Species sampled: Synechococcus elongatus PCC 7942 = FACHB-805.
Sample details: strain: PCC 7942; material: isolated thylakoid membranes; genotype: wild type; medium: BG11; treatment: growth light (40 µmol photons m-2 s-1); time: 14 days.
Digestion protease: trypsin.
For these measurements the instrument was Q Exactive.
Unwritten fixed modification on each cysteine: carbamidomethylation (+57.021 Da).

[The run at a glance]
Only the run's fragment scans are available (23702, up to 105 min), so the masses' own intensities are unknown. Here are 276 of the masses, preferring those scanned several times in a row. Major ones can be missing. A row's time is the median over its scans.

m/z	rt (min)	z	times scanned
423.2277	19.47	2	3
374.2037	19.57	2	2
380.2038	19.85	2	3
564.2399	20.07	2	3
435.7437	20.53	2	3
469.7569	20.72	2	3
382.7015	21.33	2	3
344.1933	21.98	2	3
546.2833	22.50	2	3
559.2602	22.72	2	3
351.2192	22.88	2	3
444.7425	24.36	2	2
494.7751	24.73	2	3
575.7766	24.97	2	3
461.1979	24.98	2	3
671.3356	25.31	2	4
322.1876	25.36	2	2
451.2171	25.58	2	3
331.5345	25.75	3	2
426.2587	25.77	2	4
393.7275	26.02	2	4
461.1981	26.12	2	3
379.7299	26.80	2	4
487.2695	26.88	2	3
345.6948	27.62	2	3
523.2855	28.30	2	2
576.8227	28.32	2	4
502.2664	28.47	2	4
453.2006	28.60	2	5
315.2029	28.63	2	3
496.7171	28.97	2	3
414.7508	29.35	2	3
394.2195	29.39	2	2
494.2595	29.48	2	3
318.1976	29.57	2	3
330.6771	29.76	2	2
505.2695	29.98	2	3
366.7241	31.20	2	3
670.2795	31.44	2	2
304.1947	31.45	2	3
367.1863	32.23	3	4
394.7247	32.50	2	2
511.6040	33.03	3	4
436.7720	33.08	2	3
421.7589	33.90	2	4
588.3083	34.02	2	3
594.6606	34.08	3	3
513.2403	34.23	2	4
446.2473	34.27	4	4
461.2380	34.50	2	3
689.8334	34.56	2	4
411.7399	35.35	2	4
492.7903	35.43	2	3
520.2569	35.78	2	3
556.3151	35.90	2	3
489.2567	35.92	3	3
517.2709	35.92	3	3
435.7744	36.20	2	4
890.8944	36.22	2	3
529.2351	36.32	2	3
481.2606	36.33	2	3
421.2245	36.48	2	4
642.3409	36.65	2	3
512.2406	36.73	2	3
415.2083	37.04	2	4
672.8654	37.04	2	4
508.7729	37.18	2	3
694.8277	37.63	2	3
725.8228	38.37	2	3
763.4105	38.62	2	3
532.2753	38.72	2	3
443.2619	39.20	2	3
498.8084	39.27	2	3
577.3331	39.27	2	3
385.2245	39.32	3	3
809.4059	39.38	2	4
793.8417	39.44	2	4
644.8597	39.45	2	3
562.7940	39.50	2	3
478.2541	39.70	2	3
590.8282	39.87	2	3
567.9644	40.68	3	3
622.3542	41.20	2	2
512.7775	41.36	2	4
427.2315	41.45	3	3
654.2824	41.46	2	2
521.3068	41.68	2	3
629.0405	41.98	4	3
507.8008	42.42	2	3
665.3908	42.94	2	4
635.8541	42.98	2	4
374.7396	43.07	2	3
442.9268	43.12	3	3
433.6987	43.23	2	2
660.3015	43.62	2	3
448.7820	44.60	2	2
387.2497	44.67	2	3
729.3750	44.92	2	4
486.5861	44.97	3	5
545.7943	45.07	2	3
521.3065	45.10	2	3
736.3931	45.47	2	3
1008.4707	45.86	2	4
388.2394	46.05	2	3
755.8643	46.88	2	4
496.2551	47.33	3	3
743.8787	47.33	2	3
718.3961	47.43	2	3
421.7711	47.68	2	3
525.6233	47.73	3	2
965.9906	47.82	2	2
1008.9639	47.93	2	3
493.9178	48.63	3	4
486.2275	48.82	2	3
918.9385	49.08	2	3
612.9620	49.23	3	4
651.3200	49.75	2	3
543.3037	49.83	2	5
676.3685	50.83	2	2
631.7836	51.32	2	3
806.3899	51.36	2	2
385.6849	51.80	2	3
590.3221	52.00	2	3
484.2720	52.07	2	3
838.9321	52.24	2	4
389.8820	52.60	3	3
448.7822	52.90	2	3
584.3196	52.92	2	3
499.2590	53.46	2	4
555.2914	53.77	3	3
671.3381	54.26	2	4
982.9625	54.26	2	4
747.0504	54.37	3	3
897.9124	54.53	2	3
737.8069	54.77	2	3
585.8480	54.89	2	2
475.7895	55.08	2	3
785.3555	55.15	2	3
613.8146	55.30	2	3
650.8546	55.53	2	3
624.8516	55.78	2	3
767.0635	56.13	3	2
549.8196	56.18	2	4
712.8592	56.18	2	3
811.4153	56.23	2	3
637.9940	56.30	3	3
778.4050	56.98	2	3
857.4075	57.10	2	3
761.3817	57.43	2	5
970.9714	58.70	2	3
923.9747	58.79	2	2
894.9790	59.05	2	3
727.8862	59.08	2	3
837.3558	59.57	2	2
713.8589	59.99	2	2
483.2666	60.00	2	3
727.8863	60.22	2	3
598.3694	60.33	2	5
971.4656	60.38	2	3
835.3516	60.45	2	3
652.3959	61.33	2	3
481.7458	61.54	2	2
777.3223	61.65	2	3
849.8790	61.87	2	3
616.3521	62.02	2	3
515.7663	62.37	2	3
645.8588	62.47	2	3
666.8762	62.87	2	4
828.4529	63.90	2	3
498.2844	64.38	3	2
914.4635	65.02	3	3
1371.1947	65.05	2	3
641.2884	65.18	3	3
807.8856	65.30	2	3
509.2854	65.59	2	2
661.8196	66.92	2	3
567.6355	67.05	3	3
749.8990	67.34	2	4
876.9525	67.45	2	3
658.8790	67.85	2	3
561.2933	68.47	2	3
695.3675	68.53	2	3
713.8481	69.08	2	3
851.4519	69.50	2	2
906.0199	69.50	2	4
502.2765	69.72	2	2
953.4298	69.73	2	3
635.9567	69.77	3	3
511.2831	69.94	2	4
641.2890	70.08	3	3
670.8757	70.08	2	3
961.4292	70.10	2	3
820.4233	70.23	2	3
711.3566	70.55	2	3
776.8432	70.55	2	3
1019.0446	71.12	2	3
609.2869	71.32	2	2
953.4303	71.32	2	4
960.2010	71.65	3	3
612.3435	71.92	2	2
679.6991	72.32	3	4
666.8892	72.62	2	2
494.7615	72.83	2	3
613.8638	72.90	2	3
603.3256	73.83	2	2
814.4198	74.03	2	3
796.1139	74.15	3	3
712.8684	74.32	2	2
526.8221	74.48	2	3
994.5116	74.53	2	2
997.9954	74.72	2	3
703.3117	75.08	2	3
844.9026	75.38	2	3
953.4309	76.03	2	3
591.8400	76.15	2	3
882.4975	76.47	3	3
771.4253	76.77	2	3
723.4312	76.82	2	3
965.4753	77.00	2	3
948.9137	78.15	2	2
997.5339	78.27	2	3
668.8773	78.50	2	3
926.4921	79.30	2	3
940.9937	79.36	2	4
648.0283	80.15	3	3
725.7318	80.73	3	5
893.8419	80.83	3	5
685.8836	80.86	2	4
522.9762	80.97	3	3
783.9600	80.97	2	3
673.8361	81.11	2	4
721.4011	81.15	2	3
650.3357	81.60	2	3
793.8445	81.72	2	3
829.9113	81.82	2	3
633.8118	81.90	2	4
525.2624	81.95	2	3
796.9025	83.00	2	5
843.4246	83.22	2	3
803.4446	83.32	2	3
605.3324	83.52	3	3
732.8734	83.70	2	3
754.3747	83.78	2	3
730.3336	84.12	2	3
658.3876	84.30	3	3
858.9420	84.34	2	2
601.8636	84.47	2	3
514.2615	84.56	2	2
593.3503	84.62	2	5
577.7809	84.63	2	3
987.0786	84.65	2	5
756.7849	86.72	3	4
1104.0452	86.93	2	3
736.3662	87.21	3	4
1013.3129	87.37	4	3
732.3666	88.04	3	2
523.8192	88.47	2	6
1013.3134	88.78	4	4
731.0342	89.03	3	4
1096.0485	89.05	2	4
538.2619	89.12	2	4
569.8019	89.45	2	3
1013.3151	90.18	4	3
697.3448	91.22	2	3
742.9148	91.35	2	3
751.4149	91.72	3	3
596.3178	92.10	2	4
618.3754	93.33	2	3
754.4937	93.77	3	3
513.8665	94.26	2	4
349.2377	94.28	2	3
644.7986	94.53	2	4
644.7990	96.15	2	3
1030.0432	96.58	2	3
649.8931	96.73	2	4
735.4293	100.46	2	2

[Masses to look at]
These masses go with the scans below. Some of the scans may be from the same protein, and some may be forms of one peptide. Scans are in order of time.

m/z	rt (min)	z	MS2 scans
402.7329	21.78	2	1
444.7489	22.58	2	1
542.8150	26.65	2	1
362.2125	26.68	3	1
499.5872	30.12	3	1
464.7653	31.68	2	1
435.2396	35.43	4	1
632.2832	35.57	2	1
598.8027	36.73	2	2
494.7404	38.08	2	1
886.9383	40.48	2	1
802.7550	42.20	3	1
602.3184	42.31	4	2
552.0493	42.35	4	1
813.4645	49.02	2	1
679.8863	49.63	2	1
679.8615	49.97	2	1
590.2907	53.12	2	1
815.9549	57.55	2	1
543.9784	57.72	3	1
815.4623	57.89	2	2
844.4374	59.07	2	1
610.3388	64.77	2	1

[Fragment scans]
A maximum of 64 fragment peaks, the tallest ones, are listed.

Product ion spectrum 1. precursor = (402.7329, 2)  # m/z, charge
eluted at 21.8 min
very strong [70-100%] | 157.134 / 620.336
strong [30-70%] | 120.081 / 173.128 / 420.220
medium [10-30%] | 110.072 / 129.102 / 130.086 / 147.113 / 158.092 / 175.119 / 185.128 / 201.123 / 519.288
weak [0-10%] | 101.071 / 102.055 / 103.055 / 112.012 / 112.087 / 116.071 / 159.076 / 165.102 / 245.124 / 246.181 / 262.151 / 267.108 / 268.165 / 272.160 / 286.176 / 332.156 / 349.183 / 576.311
Assignments:
175.119 y1
262.151 y2
349.183 y3
420.220 y4
519.288 y5
620.336 y6
185.128 b2
286.176 b3
158.092 y1-NH3
245.124 y2-NH3
332.156 y3-NH3
268.165 b3-H2O
157.134 a2
159.076 internal AS
173.128 internal TV-CO
201.123 internal TV
272.160 internal TVA
112.087 immonium R-NH3
Candidates:
  AITVASSR: 99%

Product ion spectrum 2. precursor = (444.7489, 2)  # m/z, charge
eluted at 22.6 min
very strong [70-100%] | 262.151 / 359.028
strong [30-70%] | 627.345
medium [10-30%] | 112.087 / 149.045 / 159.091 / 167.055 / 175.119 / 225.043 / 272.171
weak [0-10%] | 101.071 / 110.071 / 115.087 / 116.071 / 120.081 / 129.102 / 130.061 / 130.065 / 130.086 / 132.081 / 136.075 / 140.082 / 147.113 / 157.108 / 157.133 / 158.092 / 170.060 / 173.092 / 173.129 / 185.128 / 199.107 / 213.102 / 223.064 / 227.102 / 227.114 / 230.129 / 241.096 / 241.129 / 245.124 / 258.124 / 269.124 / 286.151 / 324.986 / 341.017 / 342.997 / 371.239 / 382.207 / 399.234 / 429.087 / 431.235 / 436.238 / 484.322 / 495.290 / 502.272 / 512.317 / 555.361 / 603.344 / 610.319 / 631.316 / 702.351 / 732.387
Assignments:
175.119 y1
262.151 y2
603.344 y5
732.387 y6
286.151 b2
399.234 b3
512.317 b4
627.345 b5
157.108 y1-H2O
158.092 y1-NH3
245.124 y2-NH3
269.124 b2-NH3
382.207 b3-NH3
495.290 b4-NH3
610.319 b5-NH3
371.239 a3
484.322 a4
436.238 precursor-NH3(2+)
112.087 immonium R-NH3
Candidates:
  REILDSR: 99%

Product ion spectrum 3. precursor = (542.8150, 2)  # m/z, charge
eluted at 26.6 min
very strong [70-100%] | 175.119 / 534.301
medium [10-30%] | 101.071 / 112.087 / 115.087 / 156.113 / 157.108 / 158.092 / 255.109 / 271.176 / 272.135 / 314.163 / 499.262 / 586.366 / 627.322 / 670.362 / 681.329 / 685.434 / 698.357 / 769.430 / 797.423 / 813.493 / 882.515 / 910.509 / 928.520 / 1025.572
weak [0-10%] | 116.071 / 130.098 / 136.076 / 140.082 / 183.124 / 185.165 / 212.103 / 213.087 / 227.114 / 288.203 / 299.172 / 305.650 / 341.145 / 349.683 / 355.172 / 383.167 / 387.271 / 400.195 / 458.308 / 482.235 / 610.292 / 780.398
Assignments:
175.119 y1
288.203 y2
387.271 y3
458.308 y4
586.366 y5
685.434 y6
813.493 y7
928.520 y8
272.135 b2
400.195 b3
499.262 b4
627.322 b5
314.163 b5(2+)
698.357 b6
349.683 b6(2+)
797.423 b7
910.509 b8
157.108 y1-H2O
158.092 y1-NH3
271.176 y2-NH3
255.109 b2-NH3
383.167 b3-NH3
482.235 b4-NH3
610.292 b5-NH3
305.650 b5-NH3(2+)
681.329 b6-NH3
780.398 b7-NH3
670.362 a6
769.430 a7
882.515 a8
534.301 precursor-NH3(2+)
299.172 internal VQA
101.071 immonium Q
112.087 immonium R-NH3
Candidates:
  RDQVQAVIR: 99%

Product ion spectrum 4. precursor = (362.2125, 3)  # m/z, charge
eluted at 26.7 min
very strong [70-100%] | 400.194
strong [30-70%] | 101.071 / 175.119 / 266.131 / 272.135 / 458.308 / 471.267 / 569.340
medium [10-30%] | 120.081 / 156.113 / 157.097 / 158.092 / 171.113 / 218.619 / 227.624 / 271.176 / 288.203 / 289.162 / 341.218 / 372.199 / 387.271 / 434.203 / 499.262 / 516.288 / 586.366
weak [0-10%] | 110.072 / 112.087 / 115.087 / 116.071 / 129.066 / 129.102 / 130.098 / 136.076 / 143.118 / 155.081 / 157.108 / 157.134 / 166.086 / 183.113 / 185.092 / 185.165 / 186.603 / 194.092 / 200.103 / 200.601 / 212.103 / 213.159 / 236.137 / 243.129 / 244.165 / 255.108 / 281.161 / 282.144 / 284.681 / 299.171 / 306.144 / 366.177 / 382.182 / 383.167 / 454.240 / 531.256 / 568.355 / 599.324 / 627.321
Same neutral mass as scan 3, at another charge and at about the same time. The peaks in common include that scan's b3, b4, b5, y1, y2, y3, y4 and y5.
Assignments:
175.119 y1
288.203 y2
387.271 y3
458.308 y4
586.366 y5
272.135 b2
400.194 b3
200.601 b3(2+)
499.262 b4
627.321 b5
157.108 y1-H2O
158.092 y1-NH3
271.176 y2-NH3
569.340 y5-NH3
255.108 b2-NH3
382.182 b3-H2O
383.167 b3-NH3
372.199 a3
471.267 a4
599.324 a5
143.118 internal AV-CO
171.113 internal AV
185.165 internal VI-CO
200.103 internal QA
213.159 internal VI
299.171 internal VQA
101.071 immonium Q
112.087 immonium R-NH3
Candidates:
  RDQVQAVIR: 99%

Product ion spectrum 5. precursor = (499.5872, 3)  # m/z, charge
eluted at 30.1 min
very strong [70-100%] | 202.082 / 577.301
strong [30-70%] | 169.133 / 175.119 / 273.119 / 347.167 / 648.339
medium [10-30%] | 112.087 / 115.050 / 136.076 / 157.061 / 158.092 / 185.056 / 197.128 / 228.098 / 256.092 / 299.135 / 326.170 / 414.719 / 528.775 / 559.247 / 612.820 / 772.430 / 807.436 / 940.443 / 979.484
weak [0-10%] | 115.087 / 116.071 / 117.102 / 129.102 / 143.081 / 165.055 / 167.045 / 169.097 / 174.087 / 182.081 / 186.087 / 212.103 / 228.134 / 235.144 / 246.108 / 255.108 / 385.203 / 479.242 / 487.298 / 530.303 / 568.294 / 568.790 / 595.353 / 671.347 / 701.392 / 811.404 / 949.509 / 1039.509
Assignments:
175.119 y1
347.167 y3
174.087 y3(2+)
559.247 y5
414.719 y7(2+)
479.242 y8(2+)
528.775 y9(2+)
577.301 y10(2+)
612.820 y11(2+)
648.339 y12(2+)
202.082 b2
273.119 b3
158.092 y1-NH3
811.404 y7-NH3
940.443 y8-NH3
1039.509 y9-NH3
568.294 y10-H2O(2+)
568.790 y10-NH3(2+)
185.056 b2-NH3
255.108 b3-H2O
256.092 b3-NH3
115.087 internal AA-CO
143.081 internal AA
169.097 internal AP
169.133 internal PV-CO
186.087 internal NA
197.128 internal PV
326.170 internal PVE
595.353 internal PVELR
112.087 immonium R-NH3
Candidates:
  SNAAPVELRPDGDR: 99%

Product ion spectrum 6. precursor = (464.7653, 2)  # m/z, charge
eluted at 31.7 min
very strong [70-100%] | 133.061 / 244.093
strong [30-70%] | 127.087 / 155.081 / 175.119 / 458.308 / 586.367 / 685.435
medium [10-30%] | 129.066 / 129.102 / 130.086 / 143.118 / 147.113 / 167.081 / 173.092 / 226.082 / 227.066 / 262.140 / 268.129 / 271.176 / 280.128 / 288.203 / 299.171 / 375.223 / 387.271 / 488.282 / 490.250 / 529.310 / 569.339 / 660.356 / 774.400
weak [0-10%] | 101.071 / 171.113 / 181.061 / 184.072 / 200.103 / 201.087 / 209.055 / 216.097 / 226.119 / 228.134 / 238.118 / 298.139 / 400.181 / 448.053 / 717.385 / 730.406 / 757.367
Against scan 3, the neutral mass is about 156.10 Da lighter. Recurring here: that scan's y1, y2, y3, y4, y5 and y6. Shifted by that mass: that scan's b3 to 244.093 (b2 here).
Assignments:
175.119 y1
288.203 y2
387.271 y3
458.308 y4
586.367 y5
685.435 y6
244.093 b2
271.176 y2-NH3
569.339 y5-NH3
226.082 b2-H2O
227.066 b2-NH3
216.097 a2
143.118 internal AV-CO
171.113 internal AV
200.103 internal QA
228.134 internal QV
299.171 internal VQA
101.071 immonium Q
Candidates:
  DQVQAVIR: 99%
Likely interfering peptide: GPNGLDLDK/2 at m/z 464.74, with y1 147.113, b2 155.081, y2 262.140, y3 375.223, y4 490.250, y6 660.356, y7 774.400

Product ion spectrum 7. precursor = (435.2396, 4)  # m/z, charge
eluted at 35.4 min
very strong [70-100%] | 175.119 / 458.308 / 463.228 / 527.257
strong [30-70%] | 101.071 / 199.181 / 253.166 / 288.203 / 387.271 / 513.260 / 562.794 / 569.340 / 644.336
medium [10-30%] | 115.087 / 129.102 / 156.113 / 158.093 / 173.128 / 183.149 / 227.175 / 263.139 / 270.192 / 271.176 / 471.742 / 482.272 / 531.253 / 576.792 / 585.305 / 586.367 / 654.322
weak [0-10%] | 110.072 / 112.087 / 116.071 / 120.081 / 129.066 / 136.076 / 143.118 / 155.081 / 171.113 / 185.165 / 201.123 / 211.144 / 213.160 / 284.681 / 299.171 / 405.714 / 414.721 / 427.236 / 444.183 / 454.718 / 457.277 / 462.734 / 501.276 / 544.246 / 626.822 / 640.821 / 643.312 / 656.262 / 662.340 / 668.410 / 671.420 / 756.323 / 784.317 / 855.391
Compared with scan 4, this peptide measures about 653.31 Da heavier. Shared peaks include that scan's y1, y2, y3, y4 and y5. Shifted by that mass, divided by the ion's charge: that scan's b3(2+) to 527.257 (b9(2+) here).
Assignments:
175.119 y1
288.203 y2
387.271 y3
458.308 y4
586.367 y5
270.192 b2
482.272 b4
654.322 b6
405.714 b7(2+)
463.228 b8(2+)
527.257 b9(2+)
576.792 b10(2+)
640.821 b11(2+)
158.093 y1-NH3
271.176 y2-NH3
569.340 y5-NH3
668.410 y6-NH3
253.166 b2-NH3
454.718 b8-NH3(2+)
143.118 internal AV-CO
171.113 internal AV
185.165 internal VI-CO
213.160 internal VI
299.171 internal VQA
444.183 internal DGDR
656.262 internal PDGDRD
101.071 immonium Q
112.087 immonium R-NH3
Candidates:
  LRPDGDRDQVQAVIR: 99%

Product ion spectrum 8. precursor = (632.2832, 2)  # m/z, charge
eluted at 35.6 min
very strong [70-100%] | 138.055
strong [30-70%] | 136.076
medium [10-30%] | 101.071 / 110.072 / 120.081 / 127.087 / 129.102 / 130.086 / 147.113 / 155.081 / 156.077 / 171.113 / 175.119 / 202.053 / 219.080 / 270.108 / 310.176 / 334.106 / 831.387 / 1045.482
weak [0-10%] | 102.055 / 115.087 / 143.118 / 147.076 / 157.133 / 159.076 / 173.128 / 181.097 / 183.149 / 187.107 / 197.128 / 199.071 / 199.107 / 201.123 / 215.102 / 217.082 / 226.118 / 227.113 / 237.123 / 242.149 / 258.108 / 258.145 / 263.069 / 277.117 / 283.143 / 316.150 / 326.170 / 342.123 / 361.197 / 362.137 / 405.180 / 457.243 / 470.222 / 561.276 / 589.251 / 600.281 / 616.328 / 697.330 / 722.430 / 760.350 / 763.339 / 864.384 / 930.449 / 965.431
Assignments:
147.113 y1
310.176 y2
457.243 y3
760.350 y6
831.387 y7
930.449 y8
1045.482 y9
219.080 b2
334.106 b3
129.102 y1-H2O
130.086 y1-NH3
155.081 b2-CH4SO
270.108 b3-CH4SO
600.281 precursor-CH4SO(2+)
258.145 internal VAS
362.137 internal M(ox)DV
102.055 immonium E
120.081 immonium F
136.076 immonium Y
Candidates:
  AM(ox)DVASSEFYK: 99%

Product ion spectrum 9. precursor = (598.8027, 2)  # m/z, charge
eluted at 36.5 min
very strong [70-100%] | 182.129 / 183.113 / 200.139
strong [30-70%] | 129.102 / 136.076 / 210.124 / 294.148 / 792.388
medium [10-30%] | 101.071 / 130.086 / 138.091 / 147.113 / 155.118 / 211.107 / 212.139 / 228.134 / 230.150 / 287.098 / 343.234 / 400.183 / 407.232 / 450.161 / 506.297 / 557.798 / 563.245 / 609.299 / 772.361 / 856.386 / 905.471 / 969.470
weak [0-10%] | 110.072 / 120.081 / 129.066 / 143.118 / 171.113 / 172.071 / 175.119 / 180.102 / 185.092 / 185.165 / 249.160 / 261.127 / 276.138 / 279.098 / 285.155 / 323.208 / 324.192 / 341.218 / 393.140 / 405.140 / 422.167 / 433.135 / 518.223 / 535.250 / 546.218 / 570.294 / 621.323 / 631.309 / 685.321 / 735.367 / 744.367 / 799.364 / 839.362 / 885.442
Assignments:
147.113 y1
294.148 y2
407.232 y3
570.294 y4
685.321 y5
799.364 y6
400.183 y6(2+)
856.386 y7
969.470 y8
228.134 b2
341.218 b3
129.102 y1-H2O
130.086 y1-NH3
230.150 y2-CH4SO
276.138 y2-H2O
343.234 y3-CH4SO
506.297 y4-CH4SO
621.323 y5-CH4SO
735.367 y6-CH4SO
792.388 y7-CH4SO
839.362 y7-NH3
905.471 y8-CH4SO
210.124 b2-H2O
211.107 b2-NH3
323.208 b3-H2O
324.192 b3-NH3
609.299 b6-H2O
772.361 b7-H2O
885.442 b8-H2O
101.071 a1
200.139 a2
143.118 internal LG-CO
171.113 internal LG
172.071 internal GN
261.127 internal IM(ox)
279.098 internal DY
285.155 internal LGN
287.098 internal GND
393.140 internal NDY
450.161 internal GNDY
136.076 immonium Y
Candidates:
  QVLGNDYIM(ox)K: 99%

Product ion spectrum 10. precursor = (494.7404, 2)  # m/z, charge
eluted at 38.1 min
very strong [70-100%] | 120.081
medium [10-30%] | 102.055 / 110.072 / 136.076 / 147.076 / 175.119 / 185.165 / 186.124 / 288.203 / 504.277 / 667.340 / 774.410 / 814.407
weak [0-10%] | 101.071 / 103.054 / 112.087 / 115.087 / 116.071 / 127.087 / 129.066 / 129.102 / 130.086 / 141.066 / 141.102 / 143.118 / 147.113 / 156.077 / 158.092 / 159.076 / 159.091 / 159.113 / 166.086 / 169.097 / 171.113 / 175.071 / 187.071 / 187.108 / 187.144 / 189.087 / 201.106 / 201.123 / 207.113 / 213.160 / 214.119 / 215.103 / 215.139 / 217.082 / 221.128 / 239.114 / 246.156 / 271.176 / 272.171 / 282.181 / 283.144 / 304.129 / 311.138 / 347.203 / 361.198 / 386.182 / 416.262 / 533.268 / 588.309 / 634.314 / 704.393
Assignments:
175.119 y1
288.203 y2
504.277 y4
667.340 y5
814.407 y6
175.071 b2
158.092 y1-NH3
271.176 y2-NH3
304.129 b3-H2O
147.076 a2
189.087 internal SE-CO
217.082 internal SE
283.144 internal FY-CO
311.138 internal FY
102.055 immonium E
112.087 immonium R-NH3
120.081 immonium F
136.076 immonium Y
Candidates:
  SSFYSEIR: 98%
Likely interfering peptide: TFHTGGVFTGETAR/3 at m/z 494.24, with y2 246.156, y3 347.203, b3 386.182, y5 533.268, y6 634.314

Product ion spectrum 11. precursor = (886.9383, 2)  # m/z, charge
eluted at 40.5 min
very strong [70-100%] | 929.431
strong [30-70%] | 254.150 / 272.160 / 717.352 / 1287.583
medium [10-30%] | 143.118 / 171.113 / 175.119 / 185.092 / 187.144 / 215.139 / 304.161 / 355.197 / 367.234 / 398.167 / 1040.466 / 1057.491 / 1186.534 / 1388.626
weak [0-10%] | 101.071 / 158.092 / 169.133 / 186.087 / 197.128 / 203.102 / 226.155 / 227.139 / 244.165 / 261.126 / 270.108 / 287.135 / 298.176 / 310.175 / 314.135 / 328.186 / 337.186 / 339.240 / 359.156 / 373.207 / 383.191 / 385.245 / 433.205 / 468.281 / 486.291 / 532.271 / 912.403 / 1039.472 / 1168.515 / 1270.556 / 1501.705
Assignments:
175.119 y1
304.161 y2
433.205 y3
532.271 y4
717.352 y6
929.431 y8
1057.491 y9
1186.534 y10
1287.583 y11
1388.626 y12
1501.705 y13
171.113 b2
272.160 b3
385.245 b4
486.291 b5
158.092 y1-NH3
287.135 y2-NH3
912.403 y8-NH3
1039.472 y9-H2O
1040.466 y9-NH3
1168.515 y10-H2O
1270.556 y11-NH3
254.150 b3-H2O
367.234 b4-H2O
468.281 b5-H2O
143.118 a2
244.165 a3
185.092 internal TT-H2O
186.087 internal GQ
187.144 internal LT-CO
197.128 internal LT-H2O
203.102 internal TT
215.139 internal LT
270.108 internal PDG
359.156 internal TEQ
398.167 internal QPDG
101.071 immonium Q
Candidates:
  GLTLTTEQPDGQVEER: 99%

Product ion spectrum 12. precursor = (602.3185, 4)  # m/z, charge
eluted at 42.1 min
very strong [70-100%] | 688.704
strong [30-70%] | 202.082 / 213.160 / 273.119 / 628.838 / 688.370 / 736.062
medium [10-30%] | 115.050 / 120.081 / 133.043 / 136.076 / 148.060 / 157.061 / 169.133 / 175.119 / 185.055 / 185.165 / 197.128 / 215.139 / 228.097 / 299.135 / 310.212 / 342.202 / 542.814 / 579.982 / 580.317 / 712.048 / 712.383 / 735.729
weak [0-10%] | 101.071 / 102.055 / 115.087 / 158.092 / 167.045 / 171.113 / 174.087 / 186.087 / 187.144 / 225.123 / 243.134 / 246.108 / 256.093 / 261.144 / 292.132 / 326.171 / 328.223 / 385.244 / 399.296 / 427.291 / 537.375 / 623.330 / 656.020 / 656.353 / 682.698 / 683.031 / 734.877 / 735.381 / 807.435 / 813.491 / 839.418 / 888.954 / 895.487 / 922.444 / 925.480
Relative to scan 5, this peptide measures about 909.51 Da heavier. The peaks in common include scan 5's b2, b3 and y1. Shifted by that mass, divided by the ion's charge: that scan's y3(2+) to 628.838 (y11(2+) here).
Assignments:
175.119 y1
813.491 y7
542.814 y9(2+)
628.838 y11(2+)
734.877 y13(2+)
579.982 y15(3+)
656.020 y17(3+)
688.370 y18(3+)
712.048 y19(3+)
735.729 y20(3+)
202.082 b2
273.119 b3
158.092 y1-NH3
925.480 y16-NH3(2+)
185.055 b2-NH3
256.093 b3-NH3
174.087 a2
326.171 internal PVE
342.202 internal VEL
101.071 immonium Q
102.055 immonium E
580.317 y15(3+)+i
656.353 y17(3+)+i
688.704 y18(3+)+i
712.383 y19(3+)+i
735.381 y13(2+)+i
736.062 y20(3+)+i
Candidates:
  SNAAPVELRPDGDRDQVQAVIR: 90%

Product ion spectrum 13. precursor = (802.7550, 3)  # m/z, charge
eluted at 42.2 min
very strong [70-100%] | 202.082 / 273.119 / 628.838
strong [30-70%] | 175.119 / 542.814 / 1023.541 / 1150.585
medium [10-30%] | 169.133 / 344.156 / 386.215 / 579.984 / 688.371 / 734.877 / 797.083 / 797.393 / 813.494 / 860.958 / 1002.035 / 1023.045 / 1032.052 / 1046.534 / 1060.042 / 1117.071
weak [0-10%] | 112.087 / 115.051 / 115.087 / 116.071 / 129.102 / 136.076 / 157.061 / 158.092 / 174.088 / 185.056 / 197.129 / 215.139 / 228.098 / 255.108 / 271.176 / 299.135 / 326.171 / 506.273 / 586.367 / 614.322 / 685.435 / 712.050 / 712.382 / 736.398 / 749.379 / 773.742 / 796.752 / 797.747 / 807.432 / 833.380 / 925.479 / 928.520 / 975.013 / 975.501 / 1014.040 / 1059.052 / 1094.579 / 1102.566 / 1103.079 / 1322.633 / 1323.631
Same neutral mass as scan 12, at another charge and at about the same time. Recurring here: scan 12's b2, b3, y1, y7, y9(2+), y11(2+), y13(2+) and y19(3+).
Assignments:
175.119 y1
586.367 y5
685.435 y6
813.494 y7
928.520 y8
542.814 y9(2+)
628.838 y11(2+)
734.877 y13(2+)
1032.052 y18(2+)
712.050 y19(3+)
773.742 y21(3+)
202.082 b2
273.119 b3
344.156 b4
1150.585 b11
1322.633 b13
158.092 y1-NH3
271.176 y2-NH3
860.958 y15-NH3(2+)
925.479 y16-NH3(2+)
975.013 y17-NH3(2+)
1023.045 y18-H2O(2+)
1023.541 y18-NH3(2+)
1059.052 y19-NH3(2+)
1094.579 y20-NH3(2+)
185.056 b2-NH3
255.108 b3-H2O
174.088 a2
796.752 precursor-H2O(3+)
797.083 precursor-NH3(3+)
169.133 internal PV-CO
197.129 internal PV
326.171 internal PVE
112.087 immonium R-NH3
712.382 y19(3+)+i
1323.631 b13+i
Candidates:
  SNAAPVELRPDGDRDQVQAVIR: 99%

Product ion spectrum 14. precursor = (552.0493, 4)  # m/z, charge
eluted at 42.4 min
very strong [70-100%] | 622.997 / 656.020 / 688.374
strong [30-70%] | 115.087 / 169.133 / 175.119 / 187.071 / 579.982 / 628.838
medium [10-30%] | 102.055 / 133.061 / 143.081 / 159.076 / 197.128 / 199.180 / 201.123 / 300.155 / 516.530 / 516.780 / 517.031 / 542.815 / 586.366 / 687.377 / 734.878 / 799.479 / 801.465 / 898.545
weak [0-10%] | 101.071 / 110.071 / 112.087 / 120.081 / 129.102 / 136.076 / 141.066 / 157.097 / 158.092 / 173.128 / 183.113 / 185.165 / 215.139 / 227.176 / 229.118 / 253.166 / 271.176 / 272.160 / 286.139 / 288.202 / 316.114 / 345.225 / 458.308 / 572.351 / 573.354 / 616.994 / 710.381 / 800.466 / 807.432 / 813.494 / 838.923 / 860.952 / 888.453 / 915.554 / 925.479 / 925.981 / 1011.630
Against scan 13, the neutral mass is about 201.08 Da lighter. The peaks in common include that scan's y1, y5, y7, y9(2+), y11(2+) and y13(2+). Moved by the same mass: scan 13's b4 to 143.081 (b2 here).
Assignments:
175.119 y1
288.202 y2
458.308 y4
586.366 y5
813.494 y7
542.815 y9(2+)
628.838 y11(2+)
734.878 y13(2+)
579.982 y15(3+)
622.997 y16(3+)
656.020 y17(3+)
688.374 y18(3+)
516.530 y18(4+)
143.081 b2
158.092 y1-NH3
271.176 y2-NH3
860.952 y15-NH3(2+)
925.479 y16-NH3(2+)
115.087 a2
169.133 internal PV-CO
197.128 internal PV
201.123 internal VE-CO
229.118 internal VE
101.071 immonium Q
102.055 immonium E
112.087 immonium R-NH3
516.780 y18(4+)+i
517.031 y18(4+)+2i
925.981 y16-NH3(2+)+i
Candidates:
  AAPVELRPDGDRDQVQAVIR: 99%

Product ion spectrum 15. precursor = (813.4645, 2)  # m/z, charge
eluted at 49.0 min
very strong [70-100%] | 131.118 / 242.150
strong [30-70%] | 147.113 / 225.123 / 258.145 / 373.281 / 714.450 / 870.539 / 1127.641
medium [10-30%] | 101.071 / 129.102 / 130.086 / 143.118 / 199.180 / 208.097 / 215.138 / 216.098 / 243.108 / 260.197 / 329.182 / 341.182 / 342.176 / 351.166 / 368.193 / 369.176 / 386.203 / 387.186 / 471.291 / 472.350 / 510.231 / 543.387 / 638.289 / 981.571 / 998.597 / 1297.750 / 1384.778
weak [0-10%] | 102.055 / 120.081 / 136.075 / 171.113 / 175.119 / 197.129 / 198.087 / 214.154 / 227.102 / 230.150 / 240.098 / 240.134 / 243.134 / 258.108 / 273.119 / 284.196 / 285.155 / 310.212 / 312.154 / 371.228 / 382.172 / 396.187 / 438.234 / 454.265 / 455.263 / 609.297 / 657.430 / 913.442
Assignments:
147.113 y1
260.197 y2
373.281 y3
472.350 y4
543.387 y5
657.430 y6
714.450 y7
870.539 y9
998.597 y10
1127.641 y11
1297.750 y13
1384.778 y14
242.150 b2
329.182 b3
386.203 b4
129.102 y1-H2O
130.086 y1-NH3
981.571 y10-NH3
225.123 b2-NH3
312.154 b3-NH3
368.193 b4-H2O
369.176 b4-NH3
214.154 a2
143.118 internal GI-CO
171.113 internal GI
198.087 internal QS-H2O
215.138 internal IE-CO
216.098 internal QS
240.098 internal EQ-H2O
240.134 internal SGI-H2O
243.108 internal GNA
243.134 internal IE
258.108 internal EQ
258.145 internal SGI
273.119 internal QSG
284.196 internal AVL
285.155 internal QGV
342.176 internal QGVG
387.186 internal SGIE
101.071 immonium Q
102.055 immonium E
Candidates:
  LQSGIEQGVGNAVLIK: 99%

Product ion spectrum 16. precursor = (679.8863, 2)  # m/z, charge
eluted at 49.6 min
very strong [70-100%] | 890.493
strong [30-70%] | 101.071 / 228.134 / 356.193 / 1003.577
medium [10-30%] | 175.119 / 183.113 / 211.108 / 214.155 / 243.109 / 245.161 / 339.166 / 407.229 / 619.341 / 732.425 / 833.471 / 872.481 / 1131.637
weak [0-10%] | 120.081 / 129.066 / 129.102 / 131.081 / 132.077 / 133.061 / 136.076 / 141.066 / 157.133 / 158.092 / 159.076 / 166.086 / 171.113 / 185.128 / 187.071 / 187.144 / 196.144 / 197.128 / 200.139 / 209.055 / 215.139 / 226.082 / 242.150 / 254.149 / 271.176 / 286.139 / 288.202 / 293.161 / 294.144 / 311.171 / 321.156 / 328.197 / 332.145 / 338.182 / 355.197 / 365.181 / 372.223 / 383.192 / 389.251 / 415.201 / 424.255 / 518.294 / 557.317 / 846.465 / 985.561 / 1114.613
Assignments:
175.119 y1
288.202 y2
389.251 y3
518.294 y4
619.341 y5
732.425 y6
833.471 y7
890.493 y8
1003.577 y9
1131.637 y10
228.134 b2
356.193 b3
158.092 y1-NH3
271.176 y2-NH3
372.223 y3-NH3
872.481 y8-H2O
985.561 y9-H2O
1114.613 y10-NH3
557.317 y10-H2O(2+)
211.108 b2-NH3
338.182 b3-H2O
339.166 b3-NH3
200.139 a2
328.197 a3
131.081 internal GT-CO
141.066 internal GT-H2O
159.076 internal GT
171.113 internal IG
187.144 internal TL-CO
197.128 internal TL-H2O
214.155 internal QI-CO
215.139 internal TL
242.150 internal QI
243.109 internal NQ
332.145 internal TET
101.071 immonium Q
Candidates:
  LNQIGTLTETLR: 99%

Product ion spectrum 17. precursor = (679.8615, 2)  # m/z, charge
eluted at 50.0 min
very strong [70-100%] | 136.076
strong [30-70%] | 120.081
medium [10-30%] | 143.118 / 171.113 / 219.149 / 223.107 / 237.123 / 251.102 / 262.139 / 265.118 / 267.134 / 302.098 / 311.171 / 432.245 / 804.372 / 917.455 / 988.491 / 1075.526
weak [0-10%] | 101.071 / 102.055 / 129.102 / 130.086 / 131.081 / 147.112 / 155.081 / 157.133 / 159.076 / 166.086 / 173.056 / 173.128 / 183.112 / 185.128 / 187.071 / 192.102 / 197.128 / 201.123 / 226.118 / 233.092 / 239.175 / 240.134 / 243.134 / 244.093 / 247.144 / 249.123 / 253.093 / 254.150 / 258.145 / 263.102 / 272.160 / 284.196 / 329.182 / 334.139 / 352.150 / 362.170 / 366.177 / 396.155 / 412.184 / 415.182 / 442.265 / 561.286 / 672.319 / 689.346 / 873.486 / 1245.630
Assignments:
147.112 y1
262.139 y2
432.245 y4
561.286 y5
689.346 y6
804.372 y7
917.455 y8
988.491 y9
1075.526 y10
1245.630 y12
171.113 b2
284.196 b3
442.265 b5
129.102 y1-H2O
130.086 y1-NH3
672.319 y6-NH3
143.118 a2
240.134 internal GLS-H2O
254.150 internal LSA-H2O
258.145 internal GLS
272.160 internal LSA
329.182 internal GLSA
415.182 internal EGLD
101.071 immonium Q
102.055 immonium E
Candidates:
  IGLSALDQEGLDK: 99%

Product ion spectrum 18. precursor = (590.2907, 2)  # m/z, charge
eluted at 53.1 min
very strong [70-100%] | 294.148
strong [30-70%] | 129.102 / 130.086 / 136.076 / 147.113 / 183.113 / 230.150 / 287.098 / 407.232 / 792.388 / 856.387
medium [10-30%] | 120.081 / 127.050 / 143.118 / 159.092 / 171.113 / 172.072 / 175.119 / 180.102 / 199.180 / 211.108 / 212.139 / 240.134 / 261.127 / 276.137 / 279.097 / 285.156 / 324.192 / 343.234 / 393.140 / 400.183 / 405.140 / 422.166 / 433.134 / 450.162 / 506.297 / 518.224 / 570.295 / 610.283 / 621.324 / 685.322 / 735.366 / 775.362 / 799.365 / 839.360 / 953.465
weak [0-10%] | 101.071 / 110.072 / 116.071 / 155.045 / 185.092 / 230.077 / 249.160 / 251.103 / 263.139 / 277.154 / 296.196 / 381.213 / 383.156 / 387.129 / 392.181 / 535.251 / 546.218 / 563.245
Compared with scan 9, the neutral mass is about 17.02 Da lighter. Recurring here: scan 9's y1, y2, y3, y4, y5, y6, y6(2+) and y7. Moved by the same mass: that scan's b2 to 211.108, b3 to 324.192.
Assignments:
147.113 y1
294.148 y2
407.232 y3
570.295 y4
685.322 y5
799.365 y6
400.183 y6(2+)
856.387 y7
211.108 b2
324.192 b3
381.213 b4
610.283 b6
129.102 y1-H2O
130.086 y1-NH3
230.150 y2-CH4SO
276.137 y2-H2O
343.234 y3-CH4SO
506.297 y4-CH4SO
621.324 y5-CH4SO
735.366 y6-CH4SO
792.388 y7-CH4SO
839.360 y7-NH3
183.113 a2
296.196 a3
143.118 internal LG-CO
171.113 internal LG
172.072 internal GN
230.077 internal ND
249.160 internal YI-CO
251.103 internal DY-CO
261.127 internal IM(ox)
277.154 internal YI
279.097 internal DY
285.156 internal LGN
287.098 internal GND
392.181 internal DYI
393.140 internal NDY
450.162 internal GNDY
101.071 immonium Q
136.076 immonium Y
Candidates:
  (pyro)-QVLGNDYIM(ox)K: 99%

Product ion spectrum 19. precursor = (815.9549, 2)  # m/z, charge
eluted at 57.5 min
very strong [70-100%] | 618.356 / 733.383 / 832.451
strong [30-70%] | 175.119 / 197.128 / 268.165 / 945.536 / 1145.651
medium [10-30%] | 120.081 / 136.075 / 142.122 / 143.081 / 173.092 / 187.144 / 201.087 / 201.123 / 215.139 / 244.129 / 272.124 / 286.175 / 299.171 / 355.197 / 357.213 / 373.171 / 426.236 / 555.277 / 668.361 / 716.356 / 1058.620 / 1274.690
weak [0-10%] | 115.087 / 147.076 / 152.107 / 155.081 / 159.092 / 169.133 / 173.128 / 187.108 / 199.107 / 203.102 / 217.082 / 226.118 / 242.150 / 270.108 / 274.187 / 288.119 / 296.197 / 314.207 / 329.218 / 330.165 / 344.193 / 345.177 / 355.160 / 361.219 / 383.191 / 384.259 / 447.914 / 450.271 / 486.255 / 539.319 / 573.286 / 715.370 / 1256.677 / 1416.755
Assignments:
175.119 y1
274.187 y2
361.219 y3
618.356 y6
733.383 y7
832.451 y8
945.536 y9
1058.620 y10
1145.651 y11
1274.690 y12
1416.755 y14
215.139 b2
286.175 b3
357.213 b4
486.255 b5
573.286 b6
344.193 y3-NH3
715.370 y7-H2O
716.356 y7-NH3
1256.677 y12-H2O
197.128 b2-H2O
268.165 b3-H2O
555.277 b6-H2O
668.361 b7-H2O
187.144 a2
329.218 a4
115.087 internal AA-CO
143.081 internal AA
155.081 internal TA-H2O
173.092 internal TA
173.128 internal SL-CO
187.108 internal SV
201.087 internal AE
201.123 internal SL
217.082 internal ES
226.118 internal TAA-H2O
244.129 internal TAA
270.108 internal AES-H2O
272.124 internal AAE
288.119 internal AES
296.197 internal SLL-H2O
314.207 internal SLL
330.165 internal ESL
345.177 internal GSIS
373.171 internal TAAE
Candidates:
  LTAAESLLVN(deam)GSISVR: 99%

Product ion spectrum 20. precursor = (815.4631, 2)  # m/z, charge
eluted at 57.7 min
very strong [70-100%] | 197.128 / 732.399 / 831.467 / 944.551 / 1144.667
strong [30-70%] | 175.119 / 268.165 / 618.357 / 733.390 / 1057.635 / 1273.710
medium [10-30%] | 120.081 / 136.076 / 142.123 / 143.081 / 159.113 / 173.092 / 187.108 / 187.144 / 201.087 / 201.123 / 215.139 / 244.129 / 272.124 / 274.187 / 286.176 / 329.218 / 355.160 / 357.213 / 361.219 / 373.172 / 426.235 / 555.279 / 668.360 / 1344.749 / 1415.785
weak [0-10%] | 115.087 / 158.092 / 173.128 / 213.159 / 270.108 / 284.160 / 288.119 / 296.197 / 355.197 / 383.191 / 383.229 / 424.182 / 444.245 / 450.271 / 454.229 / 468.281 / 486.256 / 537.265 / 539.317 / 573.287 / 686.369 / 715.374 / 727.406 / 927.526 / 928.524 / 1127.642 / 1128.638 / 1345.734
Against scan 19, the neutral mass is about 0.98 Da lighter. Recurring here: that scan's b3, b4, b5, b6, y1, y2, y3 and y6. Moved by the same mass: that scan's y7 to 732.399, y8 to 831.467, y9 to 944.551, y10 to 1057.635, y11 to 1144.667.
Assignments:
175.119 y1
274.187 y2
361.219 y3
618.357 y6
732.399 y7
831.467 y8
944.551 y9
1057.635 y10
1144.667 y11
1273.710 y12
1344.749 y13
1415.785 y14
215.139 b2
286.176 b3
357.213 b4
486.256 b5
573.287 b6
686.369 b7
158.092 y1-NH3
715.374 y7-NH3
927.526 y9-NH3
1127.642 y11-NH3
197.128 b2-H2O
268.165 b3-H2O
555.279 b6-H2O
668.360 b7-H2O
187.144 a2
329.218 a4
115.087 internal AA-CO
143.081 internal AA
159.113 internal SV-CO
173.092 internal TA
173.128 internal SL-CO
187.108 internal SV
201.087 internal AE
201.123 internal SL
213.159 internal LV
244.129 internal TAA
270.108 internal AES-H2O
272.124 internal AAE
288.119 internal AES
373.172 internal TAAE
928.524 y9-NH3+i
1128.638 y11-NH3+i
Candidates:
  LTAAESLLVNGSISVR: 99%

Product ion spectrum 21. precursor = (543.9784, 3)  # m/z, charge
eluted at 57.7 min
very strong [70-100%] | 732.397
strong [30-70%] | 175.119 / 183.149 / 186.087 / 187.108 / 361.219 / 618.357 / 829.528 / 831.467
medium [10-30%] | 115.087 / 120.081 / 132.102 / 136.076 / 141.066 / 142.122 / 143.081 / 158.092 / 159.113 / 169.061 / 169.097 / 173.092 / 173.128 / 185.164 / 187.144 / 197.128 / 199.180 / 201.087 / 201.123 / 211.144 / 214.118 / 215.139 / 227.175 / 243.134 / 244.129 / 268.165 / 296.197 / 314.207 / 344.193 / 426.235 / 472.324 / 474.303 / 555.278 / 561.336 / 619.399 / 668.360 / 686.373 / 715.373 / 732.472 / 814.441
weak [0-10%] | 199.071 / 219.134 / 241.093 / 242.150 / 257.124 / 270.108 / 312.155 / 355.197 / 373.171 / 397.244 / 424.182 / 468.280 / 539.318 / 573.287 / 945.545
The same neutral mass as scan 20, at another charge and at about the same time. The peaks in common include scan 20's b2, b6, b7, y1, y3, y6, y7 and y8.
Assignments:
175.119 y1
361.219 y3
474.303 y4
561.336 y5
618.357 y6
732.397 y7
831.467 y8
215.139 b2
573.287 b6
686.373 b7
158.092 y1-NH3
344.193 y3-NH3
715.373 y7-NH3
814.441 y8-NH3
197.128 b2-H2O
268.165 b3-H2O
555.278 b6-H2O
668.360 b7-H2O
187.144 a2
115.087 internal AA-CO
143.081 internal AA
159.113 internal SV-CO
169.097 internal SV-H2O
173.092 internal TA
173.128 internal SL-CO
187.108 internal SV
199.180 internal LL-CO
201.087 internal AE
201.123 internal SL
214.118 internal VN
227.175 internal LL
244.129 internal TAA
296.197 internal SLL-H2O
314.207 internal SLL
373.171 internal TAAE
Candidates:
  LTAAESLLVNGSISVR: 99%

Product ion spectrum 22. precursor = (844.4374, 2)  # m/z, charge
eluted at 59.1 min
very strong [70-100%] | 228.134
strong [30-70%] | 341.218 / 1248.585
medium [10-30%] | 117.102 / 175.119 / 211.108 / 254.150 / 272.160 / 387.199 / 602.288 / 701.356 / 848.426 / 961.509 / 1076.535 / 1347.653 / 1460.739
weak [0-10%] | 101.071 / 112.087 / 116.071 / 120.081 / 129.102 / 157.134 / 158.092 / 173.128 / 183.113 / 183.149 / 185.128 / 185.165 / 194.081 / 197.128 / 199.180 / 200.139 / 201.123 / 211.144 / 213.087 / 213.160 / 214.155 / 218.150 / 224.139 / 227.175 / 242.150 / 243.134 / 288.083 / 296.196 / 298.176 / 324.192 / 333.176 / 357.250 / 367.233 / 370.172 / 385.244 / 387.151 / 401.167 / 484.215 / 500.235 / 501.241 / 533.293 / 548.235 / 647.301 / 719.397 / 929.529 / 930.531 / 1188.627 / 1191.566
Assignments:
175.119 y1
387.199 y3
501.241 y4
602.288 y5
701.356 y6
848.426 y7
961.509 y8
1076.535 y9
1191.566 y10
1248.585 y11
1347.653 y12
1460.739 y13
228.134 b2
341.218 b3
158.092 y1-NH3
370.172 y3-NH3
484.215 y4-NH3
211.108 b2-NH3
324.192 b3-NH3
200.139 a2
173.128 internal VT-CO
183.113 internal VT-H2O
185.165 internal LV-CO
201.123 internal VT
213.087 internal PD
213.160 internal LV
214.155 internal QL-CO
242.150 internal QL
288.083 internal GDD
387.151 internal VGDD
401.167 internal GDDL
101.071 immonium Q
112.087 immonium R-NH3
120.081 immonium F
Candidates:
  VQLVGDDLFVTNPDR: 99%

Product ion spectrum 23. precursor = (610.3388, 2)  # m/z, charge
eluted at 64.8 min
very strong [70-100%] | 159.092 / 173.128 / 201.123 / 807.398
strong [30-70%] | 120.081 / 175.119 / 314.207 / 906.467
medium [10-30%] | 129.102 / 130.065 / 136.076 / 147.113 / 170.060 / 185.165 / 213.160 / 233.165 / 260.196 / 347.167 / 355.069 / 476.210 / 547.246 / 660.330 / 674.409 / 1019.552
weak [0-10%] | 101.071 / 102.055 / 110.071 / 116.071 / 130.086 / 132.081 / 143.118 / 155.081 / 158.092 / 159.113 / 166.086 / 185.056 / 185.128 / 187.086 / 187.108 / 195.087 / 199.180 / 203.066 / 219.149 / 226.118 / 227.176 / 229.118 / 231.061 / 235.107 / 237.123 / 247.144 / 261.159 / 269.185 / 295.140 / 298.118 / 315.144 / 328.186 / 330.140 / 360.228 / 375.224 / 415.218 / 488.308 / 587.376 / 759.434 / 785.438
Assignments:
175.119 y1
347.167 y3
476.210 y4
547.246 y5
660.330 y6
807.398 y7
906.467 y8
1019.552 y9
201.123 b2
314.207 b3
158.092 y1-NH3
330.140 y3-NH3
173.128 a2
185.128 internal LA
185.165 internal LV-CO
199.180 internal LL-CO
213.160 internal LV
219.149 internal VF-CO
227.176 internal LL
233.165 internal FL-CO
247.144 internal VF
261.159 internal FL
360.228 internal LVF
102.055 immonium E
120.081 immonium F
Candidates:
  SLLVFLAEGDR: 99%

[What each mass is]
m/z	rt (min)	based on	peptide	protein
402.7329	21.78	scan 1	AITVASSR	Phycobilisome rod linker polypeptide (Q31PD9)
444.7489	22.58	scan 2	REILDSR	eno
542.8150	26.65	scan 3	RDQVQAVIR	Phycobilisome rod linker polypeptide (Q31PD9)
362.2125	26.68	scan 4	RDQVQAVIR	Phycobilisome rod linker polypeptide (Q31PD9)
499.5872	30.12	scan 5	SNAAPVELRPDGDR	Phycobilisome rod linker polypeptide (Q31PD9)
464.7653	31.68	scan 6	DQVQAVIR	Phycobilisome rod linker polypeptide (Q31PD9)
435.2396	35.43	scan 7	LRPDGDRDQVQAVIR	Phycobilisome rod linker polypeptide (Q31PD9)
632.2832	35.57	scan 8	AM(ox)DVASSEFYK	eno
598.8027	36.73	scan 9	QVLGNDYIM(ox)K	Phycobilisome rod linker polypeptide (Q31PD9)
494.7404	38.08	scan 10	SSFYSEIR	cpcS
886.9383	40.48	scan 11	GLTLTTEQPDGQVEER	cpcS
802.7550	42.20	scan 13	SNAAPVELRPDGDRDQVQAVIR	Phycobilisome rod linker polypeptide (Q31PD9)
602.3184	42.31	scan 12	SNAAPVELRPDGDRDQVQAVIR	Phycobilisome rod linker polypeptide (Q31PD9)
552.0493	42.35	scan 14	AAPVELRPDGDRDQVQAVIR	Phycobilisome rod linker polypeptide (Q31PD9)
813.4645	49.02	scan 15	LQSGIEQGVGNAVLIK	eno
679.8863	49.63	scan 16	LNQIGTLTETLR	eno
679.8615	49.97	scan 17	IGLSALDQEGLDK	eno
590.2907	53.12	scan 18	(pyro)-QVLGNDYIM(ox)K	Phycobilisome rod linker polypeptide (Q31PD9)
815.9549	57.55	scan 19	LTAAESLLVN(deam)GSISVR	Phycobilisome rod linker polypeptide (Q31PD9)
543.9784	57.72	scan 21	LTAAESLLVNGSISVR	Phycobilisome rod linker polypeptide (Q31PD9)
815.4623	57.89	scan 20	LTAAESLLVNGSISVR	Phycobilisome rod linker polypeptide (Q31PD9)
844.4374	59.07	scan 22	VQLVGDDLFVTNPDR	eno
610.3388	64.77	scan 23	SLLVFLAEGDR	cpcS

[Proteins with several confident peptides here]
- Scans 1, 3, 4, 5, 6, 7, 9, 12, 13, 14, 18, 19, 20 and 21: 9 peptides of Phycobilisome rod linker polypeptide (Synpcc7942_1050, Q31PD9). These scans cover residues 2-9, 16-37, 42-51 and 55-70 of its 289 residues.
- Scans 2, 8, 15, 16, 17 and 22: 6 peptides of Enolase (eno, Q31QJ8). These scans cover residues 15-21, 84-96, 244-254 and 309-351 of its 430 residues.
- Scans 10, 11 and 23: 3 peptides of Chromophore lyase CpcS/CpeS (cpcS, Q31RX6). These scans cover residues 90-100, 122-137 and 161-168 of its 180 residues.